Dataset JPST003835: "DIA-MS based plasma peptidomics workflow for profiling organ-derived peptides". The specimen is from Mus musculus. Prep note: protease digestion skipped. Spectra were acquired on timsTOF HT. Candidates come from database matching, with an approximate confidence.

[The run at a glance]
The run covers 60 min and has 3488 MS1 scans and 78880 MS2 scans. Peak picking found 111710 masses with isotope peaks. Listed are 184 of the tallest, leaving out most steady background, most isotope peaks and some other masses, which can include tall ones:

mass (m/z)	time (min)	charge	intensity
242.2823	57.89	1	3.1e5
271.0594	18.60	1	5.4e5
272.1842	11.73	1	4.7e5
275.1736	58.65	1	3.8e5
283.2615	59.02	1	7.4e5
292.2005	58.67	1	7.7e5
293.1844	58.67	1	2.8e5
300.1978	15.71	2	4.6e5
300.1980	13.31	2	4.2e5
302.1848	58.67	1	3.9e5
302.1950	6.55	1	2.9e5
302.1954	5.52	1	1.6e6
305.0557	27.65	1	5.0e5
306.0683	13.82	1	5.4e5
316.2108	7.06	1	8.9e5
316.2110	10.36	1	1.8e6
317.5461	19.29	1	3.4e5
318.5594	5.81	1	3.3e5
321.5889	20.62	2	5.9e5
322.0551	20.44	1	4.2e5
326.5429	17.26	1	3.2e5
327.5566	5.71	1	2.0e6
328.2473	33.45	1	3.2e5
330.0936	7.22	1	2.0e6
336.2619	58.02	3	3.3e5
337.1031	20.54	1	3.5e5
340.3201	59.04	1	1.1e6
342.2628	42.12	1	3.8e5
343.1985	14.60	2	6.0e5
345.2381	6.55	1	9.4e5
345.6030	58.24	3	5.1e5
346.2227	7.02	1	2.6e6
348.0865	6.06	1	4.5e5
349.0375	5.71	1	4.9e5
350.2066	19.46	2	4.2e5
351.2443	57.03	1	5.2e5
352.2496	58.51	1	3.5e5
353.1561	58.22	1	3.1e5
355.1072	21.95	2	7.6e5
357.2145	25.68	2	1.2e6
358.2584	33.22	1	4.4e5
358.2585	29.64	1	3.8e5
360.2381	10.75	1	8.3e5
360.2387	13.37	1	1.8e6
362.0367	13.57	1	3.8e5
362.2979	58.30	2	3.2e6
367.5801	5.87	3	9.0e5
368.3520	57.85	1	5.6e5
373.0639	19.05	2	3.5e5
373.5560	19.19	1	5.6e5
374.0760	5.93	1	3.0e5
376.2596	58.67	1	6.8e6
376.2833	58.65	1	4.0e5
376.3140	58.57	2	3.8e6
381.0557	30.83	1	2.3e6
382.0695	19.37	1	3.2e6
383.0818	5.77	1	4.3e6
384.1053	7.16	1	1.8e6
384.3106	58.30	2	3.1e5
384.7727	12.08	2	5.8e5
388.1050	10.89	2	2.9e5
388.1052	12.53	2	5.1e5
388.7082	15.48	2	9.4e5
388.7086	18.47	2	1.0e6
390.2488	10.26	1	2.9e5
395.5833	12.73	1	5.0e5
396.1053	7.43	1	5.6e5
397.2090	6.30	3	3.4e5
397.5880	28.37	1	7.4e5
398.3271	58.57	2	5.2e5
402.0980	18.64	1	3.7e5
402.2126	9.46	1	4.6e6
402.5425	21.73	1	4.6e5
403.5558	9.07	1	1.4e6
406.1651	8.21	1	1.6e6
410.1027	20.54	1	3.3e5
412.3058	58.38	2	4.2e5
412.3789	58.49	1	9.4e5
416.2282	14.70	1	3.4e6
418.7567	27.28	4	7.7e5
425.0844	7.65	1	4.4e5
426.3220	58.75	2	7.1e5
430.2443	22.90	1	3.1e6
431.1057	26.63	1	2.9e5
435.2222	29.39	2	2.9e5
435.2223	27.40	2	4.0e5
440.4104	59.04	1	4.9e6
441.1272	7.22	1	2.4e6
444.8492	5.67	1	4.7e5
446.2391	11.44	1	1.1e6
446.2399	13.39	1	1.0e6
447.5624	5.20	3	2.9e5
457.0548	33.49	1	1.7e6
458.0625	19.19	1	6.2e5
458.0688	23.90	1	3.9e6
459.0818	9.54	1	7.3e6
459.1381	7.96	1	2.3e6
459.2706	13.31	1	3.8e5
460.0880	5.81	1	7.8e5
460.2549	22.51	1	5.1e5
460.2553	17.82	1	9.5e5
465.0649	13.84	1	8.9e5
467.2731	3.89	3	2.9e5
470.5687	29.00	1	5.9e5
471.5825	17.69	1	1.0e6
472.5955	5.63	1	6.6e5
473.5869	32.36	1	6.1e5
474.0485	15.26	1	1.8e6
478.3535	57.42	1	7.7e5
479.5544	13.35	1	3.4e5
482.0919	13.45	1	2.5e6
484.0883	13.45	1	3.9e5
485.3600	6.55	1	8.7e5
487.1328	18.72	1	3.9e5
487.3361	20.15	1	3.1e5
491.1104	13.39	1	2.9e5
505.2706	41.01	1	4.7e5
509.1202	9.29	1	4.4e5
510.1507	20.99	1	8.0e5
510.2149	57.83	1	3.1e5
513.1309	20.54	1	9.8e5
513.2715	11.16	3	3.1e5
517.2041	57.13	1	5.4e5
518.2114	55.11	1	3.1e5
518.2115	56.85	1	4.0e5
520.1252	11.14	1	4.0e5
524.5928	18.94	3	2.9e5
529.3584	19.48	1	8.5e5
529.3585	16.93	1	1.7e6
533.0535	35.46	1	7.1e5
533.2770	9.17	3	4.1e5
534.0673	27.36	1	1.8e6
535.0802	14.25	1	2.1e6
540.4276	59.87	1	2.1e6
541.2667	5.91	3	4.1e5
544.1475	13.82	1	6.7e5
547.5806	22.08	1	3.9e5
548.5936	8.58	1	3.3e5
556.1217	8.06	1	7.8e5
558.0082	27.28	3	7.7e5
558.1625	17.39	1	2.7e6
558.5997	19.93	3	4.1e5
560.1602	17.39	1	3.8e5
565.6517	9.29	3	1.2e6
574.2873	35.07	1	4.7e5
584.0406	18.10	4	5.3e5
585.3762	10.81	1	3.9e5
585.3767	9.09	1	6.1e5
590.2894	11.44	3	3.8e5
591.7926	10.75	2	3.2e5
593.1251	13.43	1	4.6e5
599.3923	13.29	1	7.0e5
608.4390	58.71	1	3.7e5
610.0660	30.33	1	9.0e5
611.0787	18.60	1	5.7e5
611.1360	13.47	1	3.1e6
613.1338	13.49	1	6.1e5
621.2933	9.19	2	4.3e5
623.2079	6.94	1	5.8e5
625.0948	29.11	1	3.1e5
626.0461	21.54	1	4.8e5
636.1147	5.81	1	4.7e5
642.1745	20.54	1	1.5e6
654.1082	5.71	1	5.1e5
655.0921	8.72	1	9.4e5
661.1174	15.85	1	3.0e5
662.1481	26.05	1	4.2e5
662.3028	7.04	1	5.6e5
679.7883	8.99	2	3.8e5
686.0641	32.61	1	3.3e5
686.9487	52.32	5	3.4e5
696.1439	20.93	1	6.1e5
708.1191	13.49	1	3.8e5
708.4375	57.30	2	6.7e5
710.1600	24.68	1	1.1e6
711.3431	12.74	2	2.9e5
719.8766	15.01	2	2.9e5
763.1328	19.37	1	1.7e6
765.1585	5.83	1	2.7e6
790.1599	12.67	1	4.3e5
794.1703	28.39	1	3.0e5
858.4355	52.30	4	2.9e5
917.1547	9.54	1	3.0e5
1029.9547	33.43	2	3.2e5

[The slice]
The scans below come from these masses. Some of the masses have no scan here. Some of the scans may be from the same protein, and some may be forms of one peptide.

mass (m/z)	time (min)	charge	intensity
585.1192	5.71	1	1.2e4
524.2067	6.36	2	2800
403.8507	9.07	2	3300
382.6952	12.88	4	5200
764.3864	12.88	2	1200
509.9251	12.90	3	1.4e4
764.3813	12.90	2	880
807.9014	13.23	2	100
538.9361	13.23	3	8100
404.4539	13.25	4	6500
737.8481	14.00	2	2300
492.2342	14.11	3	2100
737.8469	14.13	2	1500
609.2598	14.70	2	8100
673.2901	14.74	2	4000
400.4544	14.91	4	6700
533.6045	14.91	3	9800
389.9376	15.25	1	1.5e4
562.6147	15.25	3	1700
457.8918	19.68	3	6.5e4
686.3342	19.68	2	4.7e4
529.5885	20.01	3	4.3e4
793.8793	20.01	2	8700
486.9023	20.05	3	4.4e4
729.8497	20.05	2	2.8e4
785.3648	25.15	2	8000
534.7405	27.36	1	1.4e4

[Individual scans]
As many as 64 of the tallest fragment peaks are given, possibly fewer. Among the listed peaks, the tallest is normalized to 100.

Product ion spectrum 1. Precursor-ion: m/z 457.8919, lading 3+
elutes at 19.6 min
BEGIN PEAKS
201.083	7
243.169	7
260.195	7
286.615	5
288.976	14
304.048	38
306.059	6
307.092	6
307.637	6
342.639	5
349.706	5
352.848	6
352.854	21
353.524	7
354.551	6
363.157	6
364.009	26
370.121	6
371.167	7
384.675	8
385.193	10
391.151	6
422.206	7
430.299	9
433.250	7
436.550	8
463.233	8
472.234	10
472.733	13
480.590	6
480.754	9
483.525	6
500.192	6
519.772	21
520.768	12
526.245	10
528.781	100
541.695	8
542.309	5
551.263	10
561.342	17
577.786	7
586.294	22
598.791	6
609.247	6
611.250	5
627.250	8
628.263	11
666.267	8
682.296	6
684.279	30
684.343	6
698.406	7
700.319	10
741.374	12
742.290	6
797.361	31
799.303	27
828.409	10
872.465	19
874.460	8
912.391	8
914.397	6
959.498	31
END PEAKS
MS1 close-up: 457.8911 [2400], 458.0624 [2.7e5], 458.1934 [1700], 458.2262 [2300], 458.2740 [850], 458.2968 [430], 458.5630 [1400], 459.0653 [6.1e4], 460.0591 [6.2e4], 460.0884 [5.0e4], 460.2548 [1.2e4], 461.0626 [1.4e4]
Peptide call: AEDPSSSHMGIKI
Match probability: 0.99
Source protein: Seminal vesicle secretory protein 5 (Svs5, P30933)
Annotation: y10++ at 528.78, y9+ at 959.50, y11++ at 586.29, y10+++ at 352.85, y10-H2O++ at 519.77, y8+ at 872.47, y5+ at 561.34, y4+ at 430.30, b2+ at 201.08, y2-NH3+ at 243.17, y6+ at 698.41, y2+ at 260.20, y11-NH3++ at 577.79, b5+ at 500.19, y6++ at 349.71

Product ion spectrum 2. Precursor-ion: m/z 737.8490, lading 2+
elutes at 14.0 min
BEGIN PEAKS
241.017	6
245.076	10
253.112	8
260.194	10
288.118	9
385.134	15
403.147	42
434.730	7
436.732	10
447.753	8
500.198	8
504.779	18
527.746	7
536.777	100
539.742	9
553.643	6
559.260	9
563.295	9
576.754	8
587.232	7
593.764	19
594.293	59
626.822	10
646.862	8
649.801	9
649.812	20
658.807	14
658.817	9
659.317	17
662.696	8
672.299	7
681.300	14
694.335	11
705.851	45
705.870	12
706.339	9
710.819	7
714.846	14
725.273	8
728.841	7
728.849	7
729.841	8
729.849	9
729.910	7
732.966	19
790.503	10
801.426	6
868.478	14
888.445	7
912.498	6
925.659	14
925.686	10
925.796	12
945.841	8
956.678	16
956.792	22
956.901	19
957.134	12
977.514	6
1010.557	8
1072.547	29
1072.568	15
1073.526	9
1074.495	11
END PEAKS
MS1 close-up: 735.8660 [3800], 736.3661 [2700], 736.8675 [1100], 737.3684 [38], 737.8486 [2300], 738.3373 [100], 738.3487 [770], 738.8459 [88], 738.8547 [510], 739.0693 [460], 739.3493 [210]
Peptide call: SAEDPSSSHM(+15.99)GIKI
Match probability: 0.99
Source protein: Seminal vesicle secretory protein 5 (Svs5, P30933)
Annotation: y10++ at 536.78, y11++ at 594.29, parent-CH4SO++ at 705.85, b4+ at 403.15, y10+ at 1072.55, y10-CH4SO++ at 504.78, b4-H2O+ at 385.13, y12++ at 658.81, y13++ at 694.34, y2+ at 260.19, b3+ at 288.12, y12-H2O++ at 649.80, b5+ at 500.20, parent-H2O++ at 728.84, b13++ at 672.30, b6+ at 587.23, y8+ at 888.45, y7+ at 801.43

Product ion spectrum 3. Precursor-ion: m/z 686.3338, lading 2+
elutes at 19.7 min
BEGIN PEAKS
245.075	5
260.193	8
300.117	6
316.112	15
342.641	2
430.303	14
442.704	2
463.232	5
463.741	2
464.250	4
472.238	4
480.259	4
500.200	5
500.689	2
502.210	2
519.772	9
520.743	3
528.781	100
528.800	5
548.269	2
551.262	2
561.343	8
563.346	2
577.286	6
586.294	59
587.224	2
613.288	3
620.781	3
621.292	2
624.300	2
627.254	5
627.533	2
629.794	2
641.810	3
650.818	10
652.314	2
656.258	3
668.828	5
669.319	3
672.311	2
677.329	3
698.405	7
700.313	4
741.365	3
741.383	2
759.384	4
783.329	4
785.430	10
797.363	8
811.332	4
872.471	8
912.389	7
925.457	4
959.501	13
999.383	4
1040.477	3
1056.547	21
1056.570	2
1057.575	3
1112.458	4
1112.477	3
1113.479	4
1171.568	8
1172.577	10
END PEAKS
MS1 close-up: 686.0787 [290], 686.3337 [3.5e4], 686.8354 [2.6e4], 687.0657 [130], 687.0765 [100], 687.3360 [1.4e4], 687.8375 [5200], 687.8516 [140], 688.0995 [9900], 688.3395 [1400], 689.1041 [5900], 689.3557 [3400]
The same neutral mass as scan 1, at another charge and at about the same time. The peaks in common include that scan's y2+, y4+, y5+, y6+, y8+, y9+, y10++ and y11++.
Peptide call: AEDPSSSHMGIKI
Match probability: 0.99
Source protein: Seminal vesicle secretory protein 5 (Svs5, P30933)
Annotation: y10++ at 528.78, y11++ at 586.29, y10+ at 1056.55, b3+ at 316.11, y4+ at 430.30, y9+ at 959.50, y12++ at 650.82, y11+ isotope at 1172.58, y7+ at 785.43, y10-H2O++ at 519.77, y11+ at 1171.57, y5+ at 561.34, y2+ at 260.19, y8+ at 872.47, y6+ at 698.41, y11-H2O++ at 577.29, int. PSSSHM at 627.25, b5+ at 500.20, y9++ at 480.26, b8+ at 811.33, a8+ at 783.33, b11+ isotope at 1113.48, b10+ at 999.38, parent-H2O++ at 677.33, b11+ at 1112.48, b12++ at 620.78, b7-H2O+ at 656.26, y12-H2O++ at 641.81, b6+ at 587.22

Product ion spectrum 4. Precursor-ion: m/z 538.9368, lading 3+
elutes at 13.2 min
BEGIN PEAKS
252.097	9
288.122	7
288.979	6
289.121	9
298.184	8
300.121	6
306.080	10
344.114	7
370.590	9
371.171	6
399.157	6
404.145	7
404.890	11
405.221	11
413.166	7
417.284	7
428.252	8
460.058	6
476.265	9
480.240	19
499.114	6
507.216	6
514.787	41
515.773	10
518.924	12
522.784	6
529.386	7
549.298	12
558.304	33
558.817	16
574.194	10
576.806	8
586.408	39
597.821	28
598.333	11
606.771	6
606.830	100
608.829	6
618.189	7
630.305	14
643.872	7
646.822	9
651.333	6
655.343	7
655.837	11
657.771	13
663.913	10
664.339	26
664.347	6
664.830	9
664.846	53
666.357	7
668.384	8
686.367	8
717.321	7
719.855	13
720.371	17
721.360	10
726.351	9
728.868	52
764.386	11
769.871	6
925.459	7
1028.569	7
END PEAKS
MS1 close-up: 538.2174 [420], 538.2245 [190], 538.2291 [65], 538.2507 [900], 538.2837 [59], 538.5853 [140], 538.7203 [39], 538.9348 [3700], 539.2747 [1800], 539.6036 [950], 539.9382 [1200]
Relative to scan 2, this peptide measures about 140.11 Da heavier. Shared peaks include that scan's b3+. Shifted by that mass, divided by the ion's charge: that scan's y8+ to 1028.57 (y9+ here), y10++ to 606.83 (y11++ here), y11++ to 664.35 (y12++ here), y12++ to 728.87 (y13++ here), y13++ to 764.39 (y14++ here).
Peptide call: SAEDPSSSHMGIKIR
Match probability: 0.99
Source protein: Seminal vesicle secretory protein 5 (Svs5, P30933)
Annotation: y11++ at 606.83, y13++ at 728.87, y9++ at 514.79, y5+ at 586.41, y10++ at 558.30, y11-H2O++ at 597.82, y13-H2O++ at 719.86, y10-H2O++ at 549.30, y14++ at 764.39, y12-NH3++ at 655.84, int. AEDP at 413.17, y4+ at 529.39, y12-H2O++ at 655.34, y9+ at 1028.57, b3+ at 288.12, y12++ at 664.35, int. DPS at 300.12

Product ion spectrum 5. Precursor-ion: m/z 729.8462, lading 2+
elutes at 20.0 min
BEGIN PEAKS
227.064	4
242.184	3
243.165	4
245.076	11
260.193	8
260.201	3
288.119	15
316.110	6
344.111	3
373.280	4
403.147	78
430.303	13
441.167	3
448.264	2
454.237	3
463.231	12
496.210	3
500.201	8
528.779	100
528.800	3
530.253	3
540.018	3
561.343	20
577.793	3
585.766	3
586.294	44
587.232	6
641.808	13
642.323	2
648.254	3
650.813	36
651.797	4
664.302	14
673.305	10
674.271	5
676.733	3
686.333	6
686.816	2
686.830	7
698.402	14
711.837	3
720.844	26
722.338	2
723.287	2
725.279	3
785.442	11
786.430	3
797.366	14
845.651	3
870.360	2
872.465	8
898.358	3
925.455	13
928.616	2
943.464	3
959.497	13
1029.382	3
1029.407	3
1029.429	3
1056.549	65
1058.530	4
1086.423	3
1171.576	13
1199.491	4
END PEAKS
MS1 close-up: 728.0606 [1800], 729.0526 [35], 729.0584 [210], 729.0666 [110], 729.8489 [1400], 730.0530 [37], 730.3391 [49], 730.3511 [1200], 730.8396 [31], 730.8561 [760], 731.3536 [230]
Relative to scan 2, this peptide measures about 16.01 Da lighter. Recurring here: scan 2's b3+, b4+, b5+, b6+ and y2+. Moved by the same mass, divided by the ion's charge: that scan's b13++ to 664.30, y10+ to 1056.55, y10++ to 528.78, y11++ to 586.29, y12++ to 650.81.
Peptide call: SAEDPSSSHMGIKI
Match probability: 0.99
Source protein: Seminal vesicle secretory protein 5 (Svs5, P30933)
Annotation: y10++ at 528.78, b4+ at 403.15, y10+ at 1056.55, y11++ at 586.29, y12++ at 650.81, parent-H2O++ at 720.84, y5+ at 561.34, b3+ at 288.12, y6+ at 698.40, b13++ at 664.30, y12-H2O++ at 641.81, y9+ at 959.50, y4+ at 430.30, y11+ at 1171.58, int. ED at 245.08, y7+ at 785.44, b5+ at 500.20, y8+ at 872.47, y2+ at 260.19, y13++ isotope at 686.83, y13++ at 686.33, b6+ at 587.23, b7+ at 674.27, y3+ at 373.28, b12+ at 1199.49, b10+ at 1029.38, y2-H2O+ at 242.18, b9+ at 898.36, b11+ at 1086.42, a9+ at 870.36

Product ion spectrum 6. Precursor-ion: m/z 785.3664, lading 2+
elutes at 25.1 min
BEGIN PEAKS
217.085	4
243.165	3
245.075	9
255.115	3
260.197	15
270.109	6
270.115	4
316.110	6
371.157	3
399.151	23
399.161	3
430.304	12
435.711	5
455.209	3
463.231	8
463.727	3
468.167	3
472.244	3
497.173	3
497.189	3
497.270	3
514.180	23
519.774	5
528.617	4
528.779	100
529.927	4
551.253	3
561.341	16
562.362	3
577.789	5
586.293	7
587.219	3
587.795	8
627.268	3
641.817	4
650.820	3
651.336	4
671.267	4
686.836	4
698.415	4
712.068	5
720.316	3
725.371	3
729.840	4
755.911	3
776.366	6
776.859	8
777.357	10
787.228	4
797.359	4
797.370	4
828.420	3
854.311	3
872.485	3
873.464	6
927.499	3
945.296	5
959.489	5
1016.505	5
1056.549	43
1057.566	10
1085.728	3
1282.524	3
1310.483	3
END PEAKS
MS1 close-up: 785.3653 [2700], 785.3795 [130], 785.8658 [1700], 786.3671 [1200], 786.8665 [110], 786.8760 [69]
Relative to scan 5, this peptide measures about 111.04 Da heavier. Shared peaks include that scan's y4+, y5+, y6+, y9+, y10+, y10++, y11++ and y12++. Shifted by that mass: scan 5's b3+ to 399.15 (b4+ here), b4+ to 514.18 (b5+ here).
Peptide call: (-17.03)-QSAEDPSSSHMGIKI
Match probability: 0.99
Source protein: Seminal vesicle secretory protein 5 (Svs5, P30933)
Annotation: y10++ at 528.78, y10+ at 1056.55, b5+ at 514.18, b4+ at 399.15, y5+ at 561.34, y2+ at 260.20, y4+ at 430.30, parent-NH3++ isotope at 777.36, int. ED at 245.08, parent-NH3++ at 776.86, y11++ at 586.29, parent-H2O++ at 776.37, b3+ at 270.11, y9+ at 959.49, y11-NH3++ at 577.79, y10-H2O++ at 519.77, y12-H2O++ at 641.82, y14++ at 729.84, y6+ at 698.42, y12++ at 650.82, int. SSSH at 399.16, b9-H2O+ at 854.31, a4+ at 371.16

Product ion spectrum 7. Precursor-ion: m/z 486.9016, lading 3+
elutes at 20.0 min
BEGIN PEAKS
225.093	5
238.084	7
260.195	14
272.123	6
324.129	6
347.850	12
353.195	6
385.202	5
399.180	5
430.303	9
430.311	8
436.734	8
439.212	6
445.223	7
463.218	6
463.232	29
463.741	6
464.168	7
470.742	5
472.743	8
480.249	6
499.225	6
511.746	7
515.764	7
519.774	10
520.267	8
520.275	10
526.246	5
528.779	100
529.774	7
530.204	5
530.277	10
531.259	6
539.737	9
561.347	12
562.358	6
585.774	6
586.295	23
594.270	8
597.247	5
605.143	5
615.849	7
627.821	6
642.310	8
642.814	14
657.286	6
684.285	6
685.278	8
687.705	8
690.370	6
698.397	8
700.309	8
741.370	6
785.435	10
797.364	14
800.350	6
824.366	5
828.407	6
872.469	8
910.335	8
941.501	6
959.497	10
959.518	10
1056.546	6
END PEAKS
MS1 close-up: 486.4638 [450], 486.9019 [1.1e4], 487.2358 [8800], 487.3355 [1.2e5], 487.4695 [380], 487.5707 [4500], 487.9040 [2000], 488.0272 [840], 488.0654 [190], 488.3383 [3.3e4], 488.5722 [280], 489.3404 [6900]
The same neutral mass as scan 5, at another charge and at about the same time. The peaks in common include that scan's y5+, y6+, y7+, y8+, y9+, y10+, y10++ and y11++.
Peptide call: SAEDPSSSHMGIKI
Match probability: 0.99
Source protein: Seminal vesicle secretory protein 5 (Svs5, P30933)
Annotation: y10++ at 528.78, y11++ at 586.30, y2+ at 260.20, y5+ at 561.35, y10-H2O++ isotope at 520.28, y7+ at 785.44, y10-H2O++ at 519.77, y9+ at 959.50, y4+ at 430.30, y10-NH3++ at 520.27, y8+ at 872.47, y6+ at 698.40, y12-NH3++ at 642.31, y8++ at 436.73, y9++ at 480.25, y9-H2O+ at 941.50, int. HMGI at 439.21, int. PSS at 272.12, y10+ at 1056.55

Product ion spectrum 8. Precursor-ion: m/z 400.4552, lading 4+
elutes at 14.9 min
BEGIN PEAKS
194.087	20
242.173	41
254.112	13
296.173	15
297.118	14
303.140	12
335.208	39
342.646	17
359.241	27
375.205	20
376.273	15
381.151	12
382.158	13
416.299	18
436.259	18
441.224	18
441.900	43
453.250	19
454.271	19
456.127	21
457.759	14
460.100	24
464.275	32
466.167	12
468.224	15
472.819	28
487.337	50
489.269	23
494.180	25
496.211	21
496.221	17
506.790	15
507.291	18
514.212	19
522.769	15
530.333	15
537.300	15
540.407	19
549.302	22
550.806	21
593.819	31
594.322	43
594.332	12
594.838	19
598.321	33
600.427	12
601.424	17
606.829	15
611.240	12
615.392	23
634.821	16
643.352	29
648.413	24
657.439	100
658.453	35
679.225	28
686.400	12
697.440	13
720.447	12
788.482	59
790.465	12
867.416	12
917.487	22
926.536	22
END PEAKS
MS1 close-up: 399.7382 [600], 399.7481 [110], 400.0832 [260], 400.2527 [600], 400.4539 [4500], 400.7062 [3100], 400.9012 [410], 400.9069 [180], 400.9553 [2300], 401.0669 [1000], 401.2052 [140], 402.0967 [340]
Relative to scan 1, this peptide measures about 227.14 Da heavier. Shifted by that mass: scan 1's y2+ to 487.34 (y4+ here), y4+ to 657.44 (y6+ here), y5+ to 788.48 (y7+ here).
Peptide call: AEDPSSSHMGIKIRA
Match probability: 0.99
Source protein: Seminal vesicle secretory protein 5 (Svs5, P30933)
Annotation: y6+ at 657.44, y7+ at 788.48, y4+ at 487.34, y11++ isotope at 594.32, y11++ at 593.82, y3+ at 359.24, y9++ isotope at 507.29, y9++ at 506.79, y5+ at 600.43

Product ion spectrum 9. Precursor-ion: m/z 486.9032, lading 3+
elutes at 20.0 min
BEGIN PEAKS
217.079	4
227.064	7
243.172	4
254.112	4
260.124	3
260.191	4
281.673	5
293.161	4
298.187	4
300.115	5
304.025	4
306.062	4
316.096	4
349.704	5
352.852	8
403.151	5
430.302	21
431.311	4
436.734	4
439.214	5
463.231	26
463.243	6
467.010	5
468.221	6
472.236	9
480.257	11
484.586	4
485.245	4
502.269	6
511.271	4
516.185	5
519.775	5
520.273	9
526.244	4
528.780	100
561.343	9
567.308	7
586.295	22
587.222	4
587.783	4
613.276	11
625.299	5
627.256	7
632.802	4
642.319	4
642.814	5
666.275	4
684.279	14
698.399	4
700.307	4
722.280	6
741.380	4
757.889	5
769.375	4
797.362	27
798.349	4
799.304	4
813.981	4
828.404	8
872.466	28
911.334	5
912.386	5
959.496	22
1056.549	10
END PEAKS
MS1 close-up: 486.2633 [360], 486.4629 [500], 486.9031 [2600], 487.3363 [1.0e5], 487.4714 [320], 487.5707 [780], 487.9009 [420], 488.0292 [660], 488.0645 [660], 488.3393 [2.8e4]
The same precursor as scan 7 and at about the same time. Shared peaks include scan 7's y6+, y8+, y8++, y9+, y9++, y10+, y10++ and y11++.
Peptide call: SAEDPSSSHMGIKI
Match probability: 0.99
Source protein: Seminal vesicle secretory protein 5 (Svs5, P30933)
Annotation: y10++ at 528.78, y8+ at 872.47, y11++ at 586.30, y9+ at 959.50, y4+ at 430.30, y9++ at 480.26, y10+ at 1056.55, y5+ at 561.34, y10-NH3++ at 520.27, int. PSSSHM at 627.26, y10-H2O++ at 519.78, y6++ at 349.70, int. HMGI at 439.21, b4+ at 403.15, y2-NH3+ at 243.17, y8++ at 436.73, b6+ at 587.22, y6+ at 698.40, a3+ at 260.12

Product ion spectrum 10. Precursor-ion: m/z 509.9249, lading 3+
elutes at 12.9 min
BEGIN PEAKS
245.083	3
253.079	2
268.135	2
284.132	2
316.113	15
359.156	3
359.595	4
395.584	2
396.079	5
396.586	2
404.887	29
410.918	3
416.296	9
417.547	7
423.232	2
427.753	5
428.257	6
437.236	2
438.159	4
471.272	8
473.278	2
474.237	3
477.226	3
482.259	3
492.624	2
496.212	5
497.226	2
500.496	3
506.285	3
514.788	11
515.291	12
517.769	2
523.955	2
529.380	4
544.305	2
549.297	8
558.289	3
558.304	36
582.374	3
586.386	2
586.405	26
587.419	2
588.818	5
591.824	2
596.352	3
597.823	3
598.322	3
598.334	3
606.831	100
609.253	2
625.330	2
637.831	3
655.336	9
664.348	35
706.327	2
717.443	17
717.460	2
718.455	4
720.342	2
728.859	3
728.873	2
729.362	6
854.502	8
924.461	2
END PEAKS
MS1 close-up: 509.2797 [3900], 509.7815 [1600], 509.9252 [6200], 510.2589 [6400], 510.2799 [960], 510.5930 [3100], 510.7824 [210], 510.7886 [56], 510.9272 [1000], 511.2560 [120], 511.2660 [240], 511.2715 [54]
Compared with scan 8, this peptide measures about 71.04 Da lighter. Moved by the same mass, divided by the ion's charge: scan 8's y4+ to 416.30 (y3+ here), y5+ to 529.38 (y4+ here), y6+ to 586.41 (y5+ here), y7+ to 717.44 (y6+ here), y9++ to 471.27 (y8++ here).
Peptide call: AEDPSSSHMGIKIR
Match probability: 0.99
Source protein: Seminal vesicle secretory protein 5 (Svs5, P30933)
Annotation: y11++ at 606.83, y10++ at 558.30, y12++ at 664.35, y11+++ at 404.89, y5+ at 586.41, y6+ at 717.44, b3+ at 316.11, y9++ isotope at 515.29, y9++ at 514.79, y3+ at 416.30, y12-H2O++ at 655.34, y10-H2O++ at 549.30, y8++ at 471.27, y7+ at 854.50, y7++ at 427.75, int. PSSSH at 496.21, y4+ at 529.38, y11-NH3++ at 598.32, y13++ at 728.86, y11-H2O++ at 597.82, int. PSSS at 359.16, y13-NH3++ at 720.34

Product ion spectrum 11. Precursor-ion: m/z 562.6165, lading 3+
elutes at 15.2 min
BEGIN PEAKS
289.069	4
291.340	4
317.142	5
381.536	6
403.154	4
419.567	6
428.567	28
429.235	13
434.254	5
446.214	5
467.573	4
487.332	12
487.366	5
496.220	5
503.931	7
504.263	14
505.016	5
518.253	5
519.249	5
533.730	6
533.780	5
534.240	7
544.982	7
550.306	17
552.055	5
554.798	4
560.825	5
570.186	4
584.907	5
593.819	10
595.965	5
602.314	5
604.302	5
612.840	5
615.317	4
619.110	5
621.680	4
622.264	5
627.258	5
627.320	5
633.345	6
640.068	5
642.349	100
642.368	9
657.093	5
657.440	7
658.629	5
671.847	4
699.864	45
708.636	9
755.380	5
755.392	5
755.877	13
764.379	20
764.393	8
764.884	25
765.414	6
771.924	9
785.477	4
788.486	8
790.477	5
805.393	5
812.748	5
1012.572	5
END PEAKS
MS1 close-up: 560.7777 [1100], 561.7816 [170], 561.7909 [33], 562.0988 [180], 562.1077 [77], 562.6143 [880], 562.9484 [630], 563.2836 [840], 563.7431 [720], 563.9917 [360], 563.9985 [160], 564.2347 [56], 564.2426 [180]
Compared with scan 4, the neutral mass is about 71.04 Da heavier. Moved by the same mass, divided by the ion's charge: scan 4's y5+ to 657.44 (y6+ here), y9++ to 550.31 (y10++ here), y10++ to 593.82 (y11++ here), y11++ to 642.35 (y12++ here), y12++ to 699.86 (y13++ here).
Peptide call: SAEDPSSSHMGIKIRA
Match probability: 0.99
Source protein: Seminal vesicle secretory protein 5 (Svs5, P30933)
Annotation: y12++ at 642.35, y13++ at 699.86, y14++ isotope at 764.88, y14++ at 764.38, y10++ at 550.31, y14-NH3++ at 755.88, y4+ at 487.33, y11++ at 593.82, y7+ at 788.49, y6+ at 657.44, y12-H2O++ at 633.35, int. PSSSHM at 627.26, y9+ at 1012.57, y14-H2O++ at 755.38, b4+ at 403.15

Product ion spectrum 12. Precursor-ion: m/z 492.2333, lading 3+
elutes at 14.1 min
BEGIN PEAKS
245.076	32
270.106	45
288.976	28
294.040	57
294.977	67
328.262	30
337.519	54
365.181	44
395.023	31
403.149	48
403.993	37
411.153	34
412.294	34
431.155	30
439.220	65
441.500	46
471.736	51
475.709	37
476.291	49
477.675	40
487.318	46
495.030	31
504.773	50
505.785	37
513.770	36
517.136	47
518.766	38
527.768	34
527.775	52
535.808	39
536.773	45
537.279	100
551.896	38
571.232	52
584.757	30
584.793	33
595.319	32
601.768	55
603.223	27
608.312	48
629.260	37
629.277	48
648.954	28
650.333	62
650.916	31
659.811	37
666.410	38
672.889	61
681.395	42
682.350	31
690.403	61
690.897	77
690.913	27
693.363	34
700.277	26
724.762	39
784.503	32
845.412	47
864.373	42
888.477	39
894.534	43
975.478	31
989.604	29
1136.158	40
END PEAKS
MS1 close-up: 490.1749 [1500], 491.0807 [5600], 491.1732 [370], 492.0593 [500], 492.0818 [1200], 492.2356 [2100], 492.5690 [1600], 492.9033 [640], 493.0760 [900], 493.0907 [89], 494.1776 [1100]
Against scan 9, this peptide measures about 15.99 Da heavier. Recurring here: scan 9's b4+. Moved by the same mass, divided by the ion's charge: scan 9's y9+ to 975.48, y10++ to 536.77.
Peptide call: SAEDPSSSHM(+15.99)GIKI
Match probability: 0.60
Close rivals: something unlisted (0.40)
Source protein: Seminal vesicle secretory protein 5 (Svs5, P30933), if the peptide is right
Annotation: y10-CH4SO++ at 504.77, b4+ at 403.15, b3-H2O+ at 270.11, y10++ at 536.77, y8+ at 888.48, y4-H2O+ at 412.29, y10-H2O++ at 527.77, y9+ at 975.48

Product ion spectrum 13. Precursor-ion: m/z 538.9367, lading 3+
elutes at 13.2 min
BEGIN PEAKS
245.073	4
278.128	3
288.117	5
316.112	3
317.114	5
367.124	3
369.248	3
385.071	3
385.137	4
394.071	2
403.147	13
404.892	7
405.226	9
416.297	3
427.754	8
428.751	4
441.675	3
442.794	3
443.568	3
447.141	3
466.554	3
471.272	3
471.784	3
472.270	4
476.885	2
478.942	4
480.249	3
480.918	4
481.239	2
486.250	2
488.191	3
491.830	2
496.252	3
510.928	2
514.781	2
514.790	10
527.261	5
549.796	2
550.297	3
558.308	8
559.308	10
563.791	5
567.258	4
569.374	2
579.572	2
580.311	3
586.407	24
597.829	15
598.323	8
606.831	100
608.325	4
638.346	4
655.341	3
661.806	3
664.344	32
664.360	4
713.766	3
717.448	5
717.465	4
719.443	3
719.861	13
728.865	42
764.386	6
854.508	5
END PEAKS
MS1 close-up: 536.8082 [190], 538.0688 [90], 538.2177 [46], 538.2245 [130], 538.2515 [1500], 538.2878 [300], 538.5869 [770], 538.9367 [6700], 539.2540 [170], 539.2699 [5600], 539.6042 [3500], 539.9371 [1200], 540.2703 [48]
The same precursor as scan 4 and at about the same time. Shared peaks include scan 4's b3+, y5+, y9++, y10++, y11++, y12++, y13++ and y14++.
Peptide call: SAEDPSSSHMGIKIR
Match probability: 0.99
Source protein: Seminal vesicle secretory protein 5 (Svs5, P30933)
Annotation: y11++ at 606.83, y13++ at 728.87, y12++ at 664.34, y5+ at 586.41, y11-H2O++ at 597.83, y13-H2O++ at 719.86, b4+ at 403.15, y9++ at 514.79, y10++ at 558.31, y11-NH3++ at 598.32, y7++ at 427.75, y14++ at 764.39, b3+ at 288.12, y7+ at 854.51, y6+ at 717.45, b4-H2O+ at 385.14, int. AED at 316.11, y8++ at 471.27, y10-NH3++ isotope at 550.30, y12-H2O++ at 655.34, y3+ at 416.30, y13+++ at 486.25, y10-NH3++ at 549.80, y5-NH3+ at 569.37

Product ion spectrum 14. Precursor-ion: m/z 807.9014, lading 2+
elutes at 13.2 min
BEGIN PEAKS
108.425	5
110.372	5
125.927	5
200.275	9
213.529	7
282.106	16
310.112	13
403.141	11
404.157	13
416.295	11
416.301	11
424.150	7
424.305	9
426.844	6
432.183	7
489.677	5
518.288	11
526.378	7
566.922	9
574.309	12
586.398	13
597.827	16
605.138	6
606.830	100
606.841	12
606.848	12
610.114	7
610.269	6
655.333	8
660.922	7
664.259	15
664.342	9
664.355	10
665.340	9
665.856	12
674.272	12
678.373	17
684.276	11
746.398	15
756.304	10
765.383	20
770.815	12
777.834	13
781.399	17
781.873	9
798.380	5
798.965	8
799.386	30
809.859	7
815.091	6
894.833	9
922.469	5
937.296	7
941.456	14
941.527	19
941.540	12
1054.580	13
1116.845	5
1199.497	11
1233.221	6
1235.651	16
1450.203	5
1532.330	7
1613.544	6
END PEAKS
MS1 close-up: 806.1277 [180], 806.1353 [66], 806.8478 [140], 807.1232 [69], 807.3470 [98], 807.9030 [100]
Same neutral mass as scan 13, at another charge and at about the same time. The peaks in common include that scan's b4+, y3+, y5+, y11++ and y12++.
Peptide call: SAEDPSSSHMGIKIR
Match probability: 0.90
Source protein: Seminal vesicle secretory protein 5 (Svs5, P30933)
Annotation: y11++ at 606.83, parent-NH3++ at 799.39, y11-H2O++ at 597.83, y5+ at 586.40, b7+ at 674.27, y8+ at 941.54, b12+ at 1199.50, b4+ at 403.14, y3+ at 416.30, y12++ at 664.34, y12-H2O++ at 655.33

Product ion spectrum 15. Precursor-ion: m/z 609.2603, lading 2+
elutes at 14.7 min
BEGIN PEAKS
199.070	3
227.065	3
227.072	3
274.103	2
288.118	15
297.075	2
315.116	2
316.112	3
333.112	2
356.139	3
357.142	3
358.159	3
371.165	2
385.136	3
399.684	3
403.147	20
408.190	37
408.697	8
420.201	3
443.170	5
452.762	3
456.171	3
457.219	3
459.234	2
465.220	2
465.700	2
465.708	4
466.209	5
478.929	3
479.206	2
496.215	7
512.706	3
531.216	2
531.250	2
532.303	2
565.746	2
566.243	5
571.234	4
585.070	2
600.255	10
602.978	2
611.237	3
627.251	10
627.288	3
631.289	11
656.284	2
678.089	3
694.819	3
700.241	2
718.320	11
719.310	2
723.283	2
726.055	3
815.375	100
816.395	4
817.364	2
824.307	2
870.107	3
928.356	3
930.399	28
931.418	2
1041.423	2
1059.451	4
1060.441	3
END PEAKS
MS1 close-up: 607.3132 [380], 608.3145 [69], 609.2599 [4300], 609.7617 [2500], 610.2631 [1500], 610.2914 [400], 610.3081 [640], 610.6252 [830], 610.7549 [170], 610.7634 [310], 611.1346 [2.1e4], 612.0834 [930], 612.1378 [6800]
Relative to scan 5, the neutral mass is about 241.17 Da lighter. Recurring here: scan 5's b3+ and b4+. Shifted by that mass, divided by the ion's charge: scan 5's y6+ to 457.22 (y4+ here), y8+ to 631.29 (y6+ here), y9+ to 718.32 (y7+ here), y10+ to 815.38 (y8+ here), y10++ to 408.19 (y8++ here).
Peptide call: SAEDPSSSHMGI
Match probability: 0.99
Source protein: Seminal vesicle secretory protein 5 (Svs5, P30933)
Annotation: y8+ at 815.38, y8++ at 408.19, y9+ at 930.40, b4+ at 403.15, b3+ at 288.12, y7+ at 718.32, y6+ at 631.29, parent-H2O++ at 600.26, int. PSSSH at 496.22, int. SSHM at 443.17, y10+ at 1059.45, int. AED at 316.11, int. SHM at 356.14, y4+ at 457.22, b4-H2O+ at 385.14, y9++ at 465.70, y11++ at 565.75, y10-H2O+ at 1041.42

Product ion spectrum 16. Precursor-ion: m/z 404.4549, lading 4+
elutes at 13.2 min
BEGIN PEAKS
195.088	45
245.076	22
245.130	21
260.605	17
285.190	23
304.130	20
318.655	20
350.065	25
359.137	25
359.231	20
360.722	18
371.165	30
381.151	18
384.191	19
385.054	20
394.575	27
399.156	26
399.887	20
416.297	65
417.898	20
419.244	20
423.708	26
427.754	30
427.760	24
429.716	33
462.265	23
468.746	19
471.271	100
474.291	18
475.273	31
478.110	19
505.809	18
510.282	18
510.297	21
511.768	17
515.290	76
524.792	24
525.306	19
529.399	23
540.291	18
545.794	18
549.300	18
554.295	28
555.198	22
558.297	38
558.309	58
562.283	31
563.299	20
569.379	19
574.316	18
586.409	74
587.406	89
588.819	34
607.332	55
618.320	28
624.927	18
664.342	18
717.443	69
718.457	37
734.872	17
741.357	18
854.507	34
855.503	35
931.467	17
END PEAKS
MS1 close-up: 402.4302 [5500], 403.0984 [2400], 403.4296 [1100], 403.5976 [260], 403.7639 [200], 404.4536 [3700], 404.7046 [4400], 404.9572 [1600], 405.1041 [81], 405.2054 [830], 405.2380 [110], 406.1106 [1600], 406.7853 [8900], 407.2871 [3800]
The same neutral mass as scan 4, in a different charge state and at about the same time. The peaks in common include scan 4's y5+, y10++ and y12++.
Peptide call: SAEDPSSSHMGIKIR
Match probability: 0.99
Source protein: Seminal vesicle secretory protein 5 (Svs5, P30933)
Annotation: y8++ at 471.27, y5+ at 586.41, y6+ at 717.44, y3+ at 416.30, y10++ at 558.31, y7+ at 854.51, y7++ at 427.75, y5-NH3++ at 285.19, y8-H2O++ at 462.27, y6++ at 359.23, y7-NH3++ at 419.24, y5-NH3+ at 569.38, y10-H2O++ at 549.30, y12++ at 664.34

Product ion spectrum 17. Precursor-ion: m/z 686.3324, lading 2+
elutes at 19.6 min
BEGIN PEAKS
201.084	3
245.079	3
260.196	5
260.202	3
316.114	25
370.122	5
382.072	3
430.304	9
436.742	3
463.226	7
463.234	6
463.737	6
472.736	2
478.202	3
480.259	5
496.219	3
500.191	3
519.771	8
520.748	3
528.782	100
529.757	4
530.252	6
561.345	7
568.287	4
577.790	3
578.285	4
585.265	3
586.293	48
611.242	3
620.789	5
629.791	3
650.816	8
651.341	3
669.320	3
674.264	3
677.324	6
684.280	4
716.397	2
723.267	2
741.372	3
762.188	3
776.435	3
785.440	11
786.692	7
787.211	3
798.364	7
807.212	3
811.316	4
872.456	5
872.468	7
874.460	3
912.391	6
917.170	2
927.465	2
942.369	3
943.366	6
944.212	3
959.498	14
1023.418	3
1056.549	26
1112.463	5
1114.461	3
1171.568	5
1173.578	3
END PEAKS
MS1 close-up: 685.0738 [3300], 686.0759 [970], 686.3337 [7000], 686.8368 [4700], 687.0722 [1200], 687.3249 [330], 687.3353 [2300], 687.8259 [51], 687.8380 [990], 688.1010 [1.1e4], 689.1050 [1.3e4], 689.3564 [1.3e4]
Same precursor as scan 3 and at about the same time. The peaks in common include that scan's y8+, y9+, y9++, y10+, y10++, y11+, y11++ and y12++.
Peptide call: AEDPSSSHMGIKI
Match probability: 0.99
Source protein: Seminal vesicle secretory protein 5 (Svs5, P30933)
Annotation: y10++ at 528.78, y11++ at 586.29, y10+ at 1056.55, b3+ at 316.11, y9+ at 959.50, y7+ at 785.44, y4+ at 430.30, y12++ at 650.82, y10-H2O++ at 519.77, y5+ at 561.35, y8+ at 872.47, parent-H2O++ at 677.32, y9++ at 480.26, y2+ at 260.20, y11+ at 1171.57, b11+ at 1112.46, b12++ at 620.79, b8+ at 811.32, y11-NH3++ at 577.79, int. PSSSH at 496.22, int. ED at 245.08, b9+ at 942.37, b2+ at 201.08, b5+ at 500.19, b7+ at 674.26, y8++ at 436.74

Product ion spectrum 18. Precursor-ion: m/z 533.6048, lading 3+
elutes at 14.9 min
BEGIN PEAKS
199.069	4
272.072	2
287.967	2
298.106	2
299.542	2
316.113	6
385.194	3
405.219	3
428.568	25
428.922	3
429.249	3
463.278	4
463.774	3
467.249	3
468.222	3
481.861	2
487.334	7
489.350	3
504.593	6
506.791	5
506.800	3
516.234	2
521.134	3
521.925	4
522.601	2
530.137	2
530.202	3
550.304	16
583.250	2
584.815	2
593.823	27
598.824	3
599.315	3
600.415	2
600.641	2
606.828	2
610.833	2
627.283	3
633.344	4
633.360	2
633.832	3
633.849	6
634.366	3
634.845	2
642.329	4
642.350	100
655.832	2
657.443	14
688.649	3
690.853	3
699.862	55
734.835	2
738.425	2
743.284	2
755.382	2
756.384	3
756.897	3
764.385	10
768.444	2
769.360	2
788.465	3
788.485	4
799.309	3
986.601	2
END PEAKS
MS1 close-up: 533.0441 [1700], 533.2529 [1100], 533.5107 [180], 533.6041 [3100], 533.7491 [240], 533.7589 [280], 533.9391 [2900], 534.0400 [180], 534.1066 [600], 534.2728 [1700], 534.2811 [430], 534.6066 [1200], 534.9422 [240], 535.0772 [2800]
Same neutral mass as scan 8, at another charge and at about the same time. Shared peaks include scan 8's y4+, y5+, y6+, y7+, y9++ and y11++.
Peptide call: AEDPSSSHMGIKIRA
Match probability: 0.99
Source protein: Seminal vesicle secretory protein 5 (Svs5, P30933)
Annotation: y12++ at 642.35, y13++ at 699.86, y11++ at 593.82, y12+++ at 428.57, y10++ at 550.30, y6+ at 657.44, y14++ at 764.39, y4+ at 487.33, b3+ at 316.11, y12-H2O++ isotope at 633.85, y9++ at 506.79, y12-H2O++ at 633.34, y7+ at 788.49, y8++ at 463.28, y12-NH3++ at 633.83, y13-H2O++ at 690.85, b14++ at 755.38, y5+ at 600.42, y11-H2O++ at 584.82, b3-H2O+ at 298.11

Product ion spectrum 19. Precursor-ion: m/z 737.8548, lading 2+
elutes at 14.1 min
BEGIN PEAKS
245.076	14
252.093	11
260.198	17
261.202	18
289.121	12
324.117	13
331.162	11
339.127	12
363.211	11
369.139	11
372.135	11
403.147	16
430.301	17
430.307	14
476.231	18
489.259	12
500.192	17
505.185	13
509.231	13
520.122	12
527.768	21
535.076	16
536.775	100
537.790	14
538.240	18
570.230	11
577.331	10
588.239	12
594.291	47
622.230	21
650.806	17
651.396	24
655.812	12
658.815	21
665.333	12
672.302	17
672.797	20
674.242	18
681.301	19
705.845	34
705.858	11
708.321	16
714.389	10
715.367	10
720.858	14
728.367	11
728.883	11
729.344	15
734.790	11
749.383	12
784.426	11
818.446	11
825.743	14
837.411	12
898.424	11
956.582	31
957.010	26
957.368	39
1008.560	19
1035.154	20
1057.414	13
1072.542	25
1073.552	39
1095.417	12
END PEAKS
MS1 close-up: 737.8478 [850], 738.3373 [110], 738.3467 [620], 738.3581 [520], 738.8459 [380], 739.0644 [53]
The same precursor as scan 2 and at about the same time. The peaks in common include that scan's b4+, b5+, b13++, y2+, y10+, y10++, y11++ and y12++.
Peptide call: SAEDPSSSHM(+15.99)GIKI
Match probability: 0.90
Source protein: Seminal vesicle secretory protein 5 (Svs5, P30933)
Annotation: y10++ at 536.78, y11++ at 594.29, parent-CH4SO++ at 705.85, y10+ at 1072.54, y10-H2O++ at 527.77, y12++ at 658.82, b13++ isotope at 672.80, y4+ at 430.30, b13++ at 672.30, y2+ at 260.20, b5+ at 500.19, b4+ at 403.15, parent-NH3++ at 729.34, int. SHM(+15.99) at 372.14, y5+ at 577.33, y6+ at 714.39

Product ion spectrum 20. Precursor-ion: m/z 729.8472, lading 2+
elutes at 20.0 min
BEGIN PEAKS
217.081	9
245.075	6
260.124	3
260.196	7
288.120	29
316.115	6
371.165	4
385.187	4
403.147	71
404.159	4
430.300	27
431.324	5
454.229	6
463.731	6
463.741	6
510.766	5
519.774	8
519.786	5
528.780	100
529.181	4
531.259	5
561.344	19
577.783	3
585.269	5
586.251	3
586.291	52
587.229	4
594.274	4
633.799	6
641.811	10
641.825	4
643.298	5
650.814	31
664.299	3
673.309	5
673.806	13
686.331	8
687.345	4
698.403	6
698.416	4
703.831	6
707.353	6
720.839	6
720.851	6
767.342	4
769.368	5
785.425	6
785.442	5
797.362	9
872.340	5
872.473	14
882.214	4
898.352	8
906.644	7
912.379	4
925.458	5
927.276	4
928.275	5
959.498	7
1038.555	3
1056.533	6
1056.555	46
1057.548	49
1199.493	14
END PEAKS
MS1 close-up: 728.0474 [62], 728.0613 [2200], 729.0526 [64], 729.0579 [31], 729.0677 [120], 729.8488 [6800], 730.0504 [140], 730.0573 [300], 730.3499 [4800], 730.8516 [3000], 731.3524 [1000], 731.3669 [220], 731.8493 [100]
The same precursor as scan 5 and at about the same time. Shared peaks include scan 5's y7+, y8+, y9+, y10+, y10++, y11++, y12++ and y13++.
Peptide call: SAEDPSSSHMGIKI
Match probability: 0.99
Source protein: Seminal vesicle secretory protein 5 (Svs5, P30933)
Annotation: y10++ at 528.78, b4+ at 403.15, y11++ at 586.29, y10+ at 1056.56, y12++ at 650.81, b3+ at 288.12, y4+ at 430.30, y5+ at 561.34, y8+ at 872.47, b12+ at 1199.49, y12-H2O++ at 641.81, int. ED-CO at 217.08, b9+ at 898.35, y10-H2O++ at 519.77, y13++ at 686.33, y9+ at 959.50, y2+ at 260.20, int. ED at 245.08, y6+ at 698.40, parent-H2O++ at 720.84, int. AED at 316.12, y7+ at 785.44, b6+ at 587.23, y11-NH3++ at 577.78, y10-H2O+ at 1038.56, a3+ at 260.12, b13++ at 664.30

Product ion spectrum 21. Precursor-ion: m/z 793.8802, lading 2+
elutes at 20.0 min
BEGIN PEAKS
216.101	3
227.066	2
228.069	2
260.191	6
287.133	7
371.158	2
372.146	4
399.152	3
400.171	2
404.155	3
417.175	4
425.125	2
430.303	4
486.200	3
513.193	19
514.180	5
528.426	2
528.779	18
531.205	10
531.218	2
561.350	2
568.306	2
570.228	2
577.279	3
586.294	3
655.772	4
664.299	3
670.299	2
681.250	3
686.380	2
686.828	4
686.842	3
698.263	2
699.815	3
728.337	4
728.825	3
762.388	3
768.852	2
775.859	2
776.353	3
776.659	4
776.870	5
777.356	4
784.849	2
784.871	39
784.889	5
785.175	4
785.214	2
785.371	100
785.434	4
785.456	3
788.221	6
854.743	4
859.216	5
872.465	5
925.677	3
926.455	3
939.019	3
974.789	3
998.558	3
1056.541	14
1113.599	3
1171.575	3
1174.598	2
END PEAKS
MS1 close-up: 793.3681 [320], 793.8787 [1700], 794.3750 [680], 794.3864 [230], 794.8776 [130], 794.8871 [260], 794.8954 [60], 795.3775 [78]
Against scan 6, this peptide measures about 17.03 Da heavier. Recurring here: scan 6's y4+, y5+, y10+, y10++ and y11++. Shifted by that mass: that scan's b3+ to 287.13, b5+ to 531.21.
Peptide call: QSAEDPSSSHMGIKI
Match probability: 0.99
Source protein: Seminal vesicle secretory protein 5 (Svs5, P30933)
Annotation: parent-NH3++ at 785.37, parent-H2O++ at 784.87, b5-H2O+ at 513.19, y10++ at 528.78, y10+ at 1056.54, b5+ at 531.21, b3+ at 287.13, b5-NH3+ at 514.18, y8+ at 872.47, y7+ at 785.43, y4+ at 430.30, b14++ at 728.34, b13-NH3++ at 655.77, b2+ at 216.10, b4-NH3+ at 399.15, y11+ at 1171.58, y11-H2O++ at 577.28, y11++ at 586.29, y5+ at 561.35, b7-NH3+ at 698.26, b11-H2O++ at 570.23

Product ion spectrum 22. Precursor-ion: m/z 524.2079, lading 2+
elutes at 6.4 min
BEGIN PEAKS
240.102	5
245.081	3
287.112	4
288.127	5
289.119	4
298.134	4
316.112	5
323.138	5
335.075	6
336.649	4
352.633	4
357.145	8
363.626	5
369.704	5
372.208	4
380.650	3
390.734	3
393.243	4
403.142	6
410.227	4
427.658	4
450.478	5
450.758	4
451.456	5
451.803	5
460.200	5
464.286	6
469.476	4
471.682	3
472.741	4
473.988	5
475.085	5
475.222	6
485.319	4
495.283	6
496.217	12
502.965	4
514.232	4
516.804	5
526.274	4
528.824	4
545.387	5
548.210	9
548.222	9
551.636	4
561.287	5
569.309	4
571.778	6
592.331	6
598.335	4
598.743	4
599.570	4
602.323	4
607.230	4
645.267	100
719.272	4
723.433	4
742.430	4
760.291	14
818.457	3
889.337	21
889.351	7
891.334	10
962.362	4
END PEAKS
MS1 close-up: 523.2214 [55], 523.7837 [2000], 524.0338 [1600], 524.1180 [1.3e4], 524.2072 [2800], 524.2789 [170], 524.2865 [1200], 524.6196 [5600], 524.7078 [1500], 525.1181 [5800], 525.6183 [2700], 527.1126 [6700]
Relative to scan 15, the neutral mass is about 170.10 Da lighter. The peaks in common include that scan's b4+. Moved by the same mass, divided by the ion's charge: scan 15's y4+ to 287.11 (y2+ here), y7+ to 548.21 (y5+ here), y8+ to 645.27 (y6+ here), y8++ to 323.14 (y6++ here), y9+ to 760.29 (y7+ here).
Peptide call: SAEDPSSSHM
Match probability: 0.99
Source protein: Seminal vesicle secretory protein 5 (Svs5, P30933)
Annotation: y6+ at 645.27, y8+ at 889.34, y7+ at 760.29, int. PSSSH at 496.22, y5+ at 548.21, b4+ at 403.14, int. AED at 316.11, y6++ at 323.14, y2+ at 287.11, y9-H2O++ at 471.68, y7++ at 380.65

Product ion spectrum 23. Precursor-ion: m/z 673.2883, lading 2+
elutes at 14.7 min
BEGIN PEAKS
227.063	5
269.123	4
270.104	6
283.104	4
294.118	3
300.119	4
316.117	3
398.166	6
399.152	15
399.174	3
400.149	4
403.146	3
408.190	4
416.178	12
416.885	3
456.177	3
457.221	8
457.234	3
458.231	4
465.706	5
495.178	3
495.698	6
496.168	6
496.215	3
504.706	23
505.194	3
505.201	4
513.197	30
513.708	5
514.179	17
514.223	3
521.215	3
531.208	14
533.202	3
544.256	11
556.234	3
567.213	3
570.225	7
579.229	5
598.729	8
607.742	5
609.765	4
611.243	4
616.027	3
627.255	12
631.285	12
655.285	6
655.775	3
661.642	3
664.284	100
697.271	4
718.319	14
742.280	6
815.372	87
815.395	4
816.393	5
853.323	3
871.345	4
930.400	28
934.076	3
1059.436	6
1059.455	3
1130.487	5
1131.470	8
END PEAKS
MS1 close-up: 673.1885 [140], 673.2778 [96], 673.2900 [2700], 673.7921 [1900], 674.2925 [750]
Against scan 15, the neutral mass is about 128.06 Da heavier. The peaks in common include scan 15's y4+, y6+, y7+, y8+, y8++, y9+, y9++ and y10+. Shifted by that mass: that scan's b3+ to 416.18 (b4+ here), b4+ to 531.21 (b5+ here).
Peptide call: QSAEDPSSSHMGI
Match probability: 0.99
Source protein: Seminal vesicle secretory protein 5 (Svs5, P30933)
Annotation: parent-H2O++ at 664.28, y8+ at 815.37, b5-H2O+ at 513.20, y9+ at 930.40, b10-H2O++ at 504.71, b5-NH3+ at 514.18, b4-NH3+ at 399.15, b5+ at 531.21, y7+ at 718.32, b4+ at 416.18, int. PSSSHM at 627.26, y6+ at 631.29, y5+ at 544.26, b12-H2O++ at 598.73, y4+ at 457.22, b11-H2O++ at 570.23, b4-H2O+ at 398.17, y10+ at 1059.44, b3-NH3+ at 270.10, b11++ at 579.23, b12++ at 607.74, y9++ at 465.71, b10++ at 513.71, y11+ at 1130.49, y8++ at 408.19, b9-H2O+ at 871.35, int. DPS at 300.12, b3-H2O+ at 269.12, b7-H2O+ at 697.27, int. AED at 316.12, y10-H2O++ at 521.22, int. SAED at 403.15, int. PSSSH at 496.22, b10-NH3++ at 505.19

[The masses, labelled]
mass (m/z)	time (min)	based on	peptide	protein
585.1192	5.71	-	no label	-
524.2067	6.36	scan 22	SAEDPSSSHM	Svs5
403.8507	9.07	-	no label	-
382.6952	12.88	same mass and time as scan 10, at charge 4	AEDPSSSHMGIKIR	Svs5
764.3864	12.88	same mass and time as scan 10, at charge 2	AEDPSSSHMGIKIR	Svs5
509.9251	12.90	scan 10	AEDPSSSHMGIKIR	Svs5
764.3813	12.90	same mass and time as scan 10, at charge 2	AEDPSSSHMGIKIR	Svs5
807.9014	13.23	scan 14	SAEDPSSSHMGIKIR	Svs5
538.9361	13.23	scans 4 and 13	SAEDPSSSHMGIKIR	Svs5
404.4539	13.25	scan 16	SAEDPSSSHMGIKIR	Svs5
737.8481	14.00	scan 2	SAEDPSSSHM(+15.99)GIKI	Svs5
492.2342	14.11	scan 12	SAEDPSSSHM(+15.99)GIKI (uncertain)	Svs5, if the peptide is right
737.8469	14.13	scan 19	SAEDPSSSHM(+15.99)GIKI	Svs5
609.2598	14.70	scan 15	SAEDPSSSHMGI	Svs5
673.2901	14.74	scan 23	QSAEDPSSSHMGI	Svs5
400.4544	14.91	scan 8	AEDPSSSHMGIKIRA	Svs5
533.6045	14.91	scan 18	AEDPSSSHMGIKIRA	Svs5
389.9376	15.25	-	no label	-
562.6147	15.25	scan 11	SAEDPSSSHMGIKIRA	Svs5
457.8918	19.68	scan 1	AEDPSSSHMGIKI	Svs5
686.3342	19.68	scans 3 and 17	AEDPSSSHMGIKI	Svs5
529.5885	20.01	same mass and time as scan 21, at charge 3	QSAEDPSSSHMGIKI	Svs5
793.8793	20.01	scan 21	QSAEDPSSSHMGIKI	Svs5
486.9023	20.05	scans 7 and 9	SAEDPSSSHMGIKI	Svs5
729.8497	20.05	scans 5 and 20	SAEDPSSSHMGIKI	Svs5
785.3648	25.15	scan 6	(-17.03)-QSAEDPSSSHMGIKI	Svs5
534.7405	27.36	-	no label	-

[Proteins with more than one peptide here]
- Scans 1, 2, 3, 4, 5, 6, 7, 8, 9, 10, 11, 13, 14, 15, 16, 17, 18, 19, 20, 21, 22 and 23: 10 peptides of Seminal vesicle secretory protein 5 (Svs5, P30933). These scans cover residues 28-44 of its 122 residues. Scan 12 may belong here too.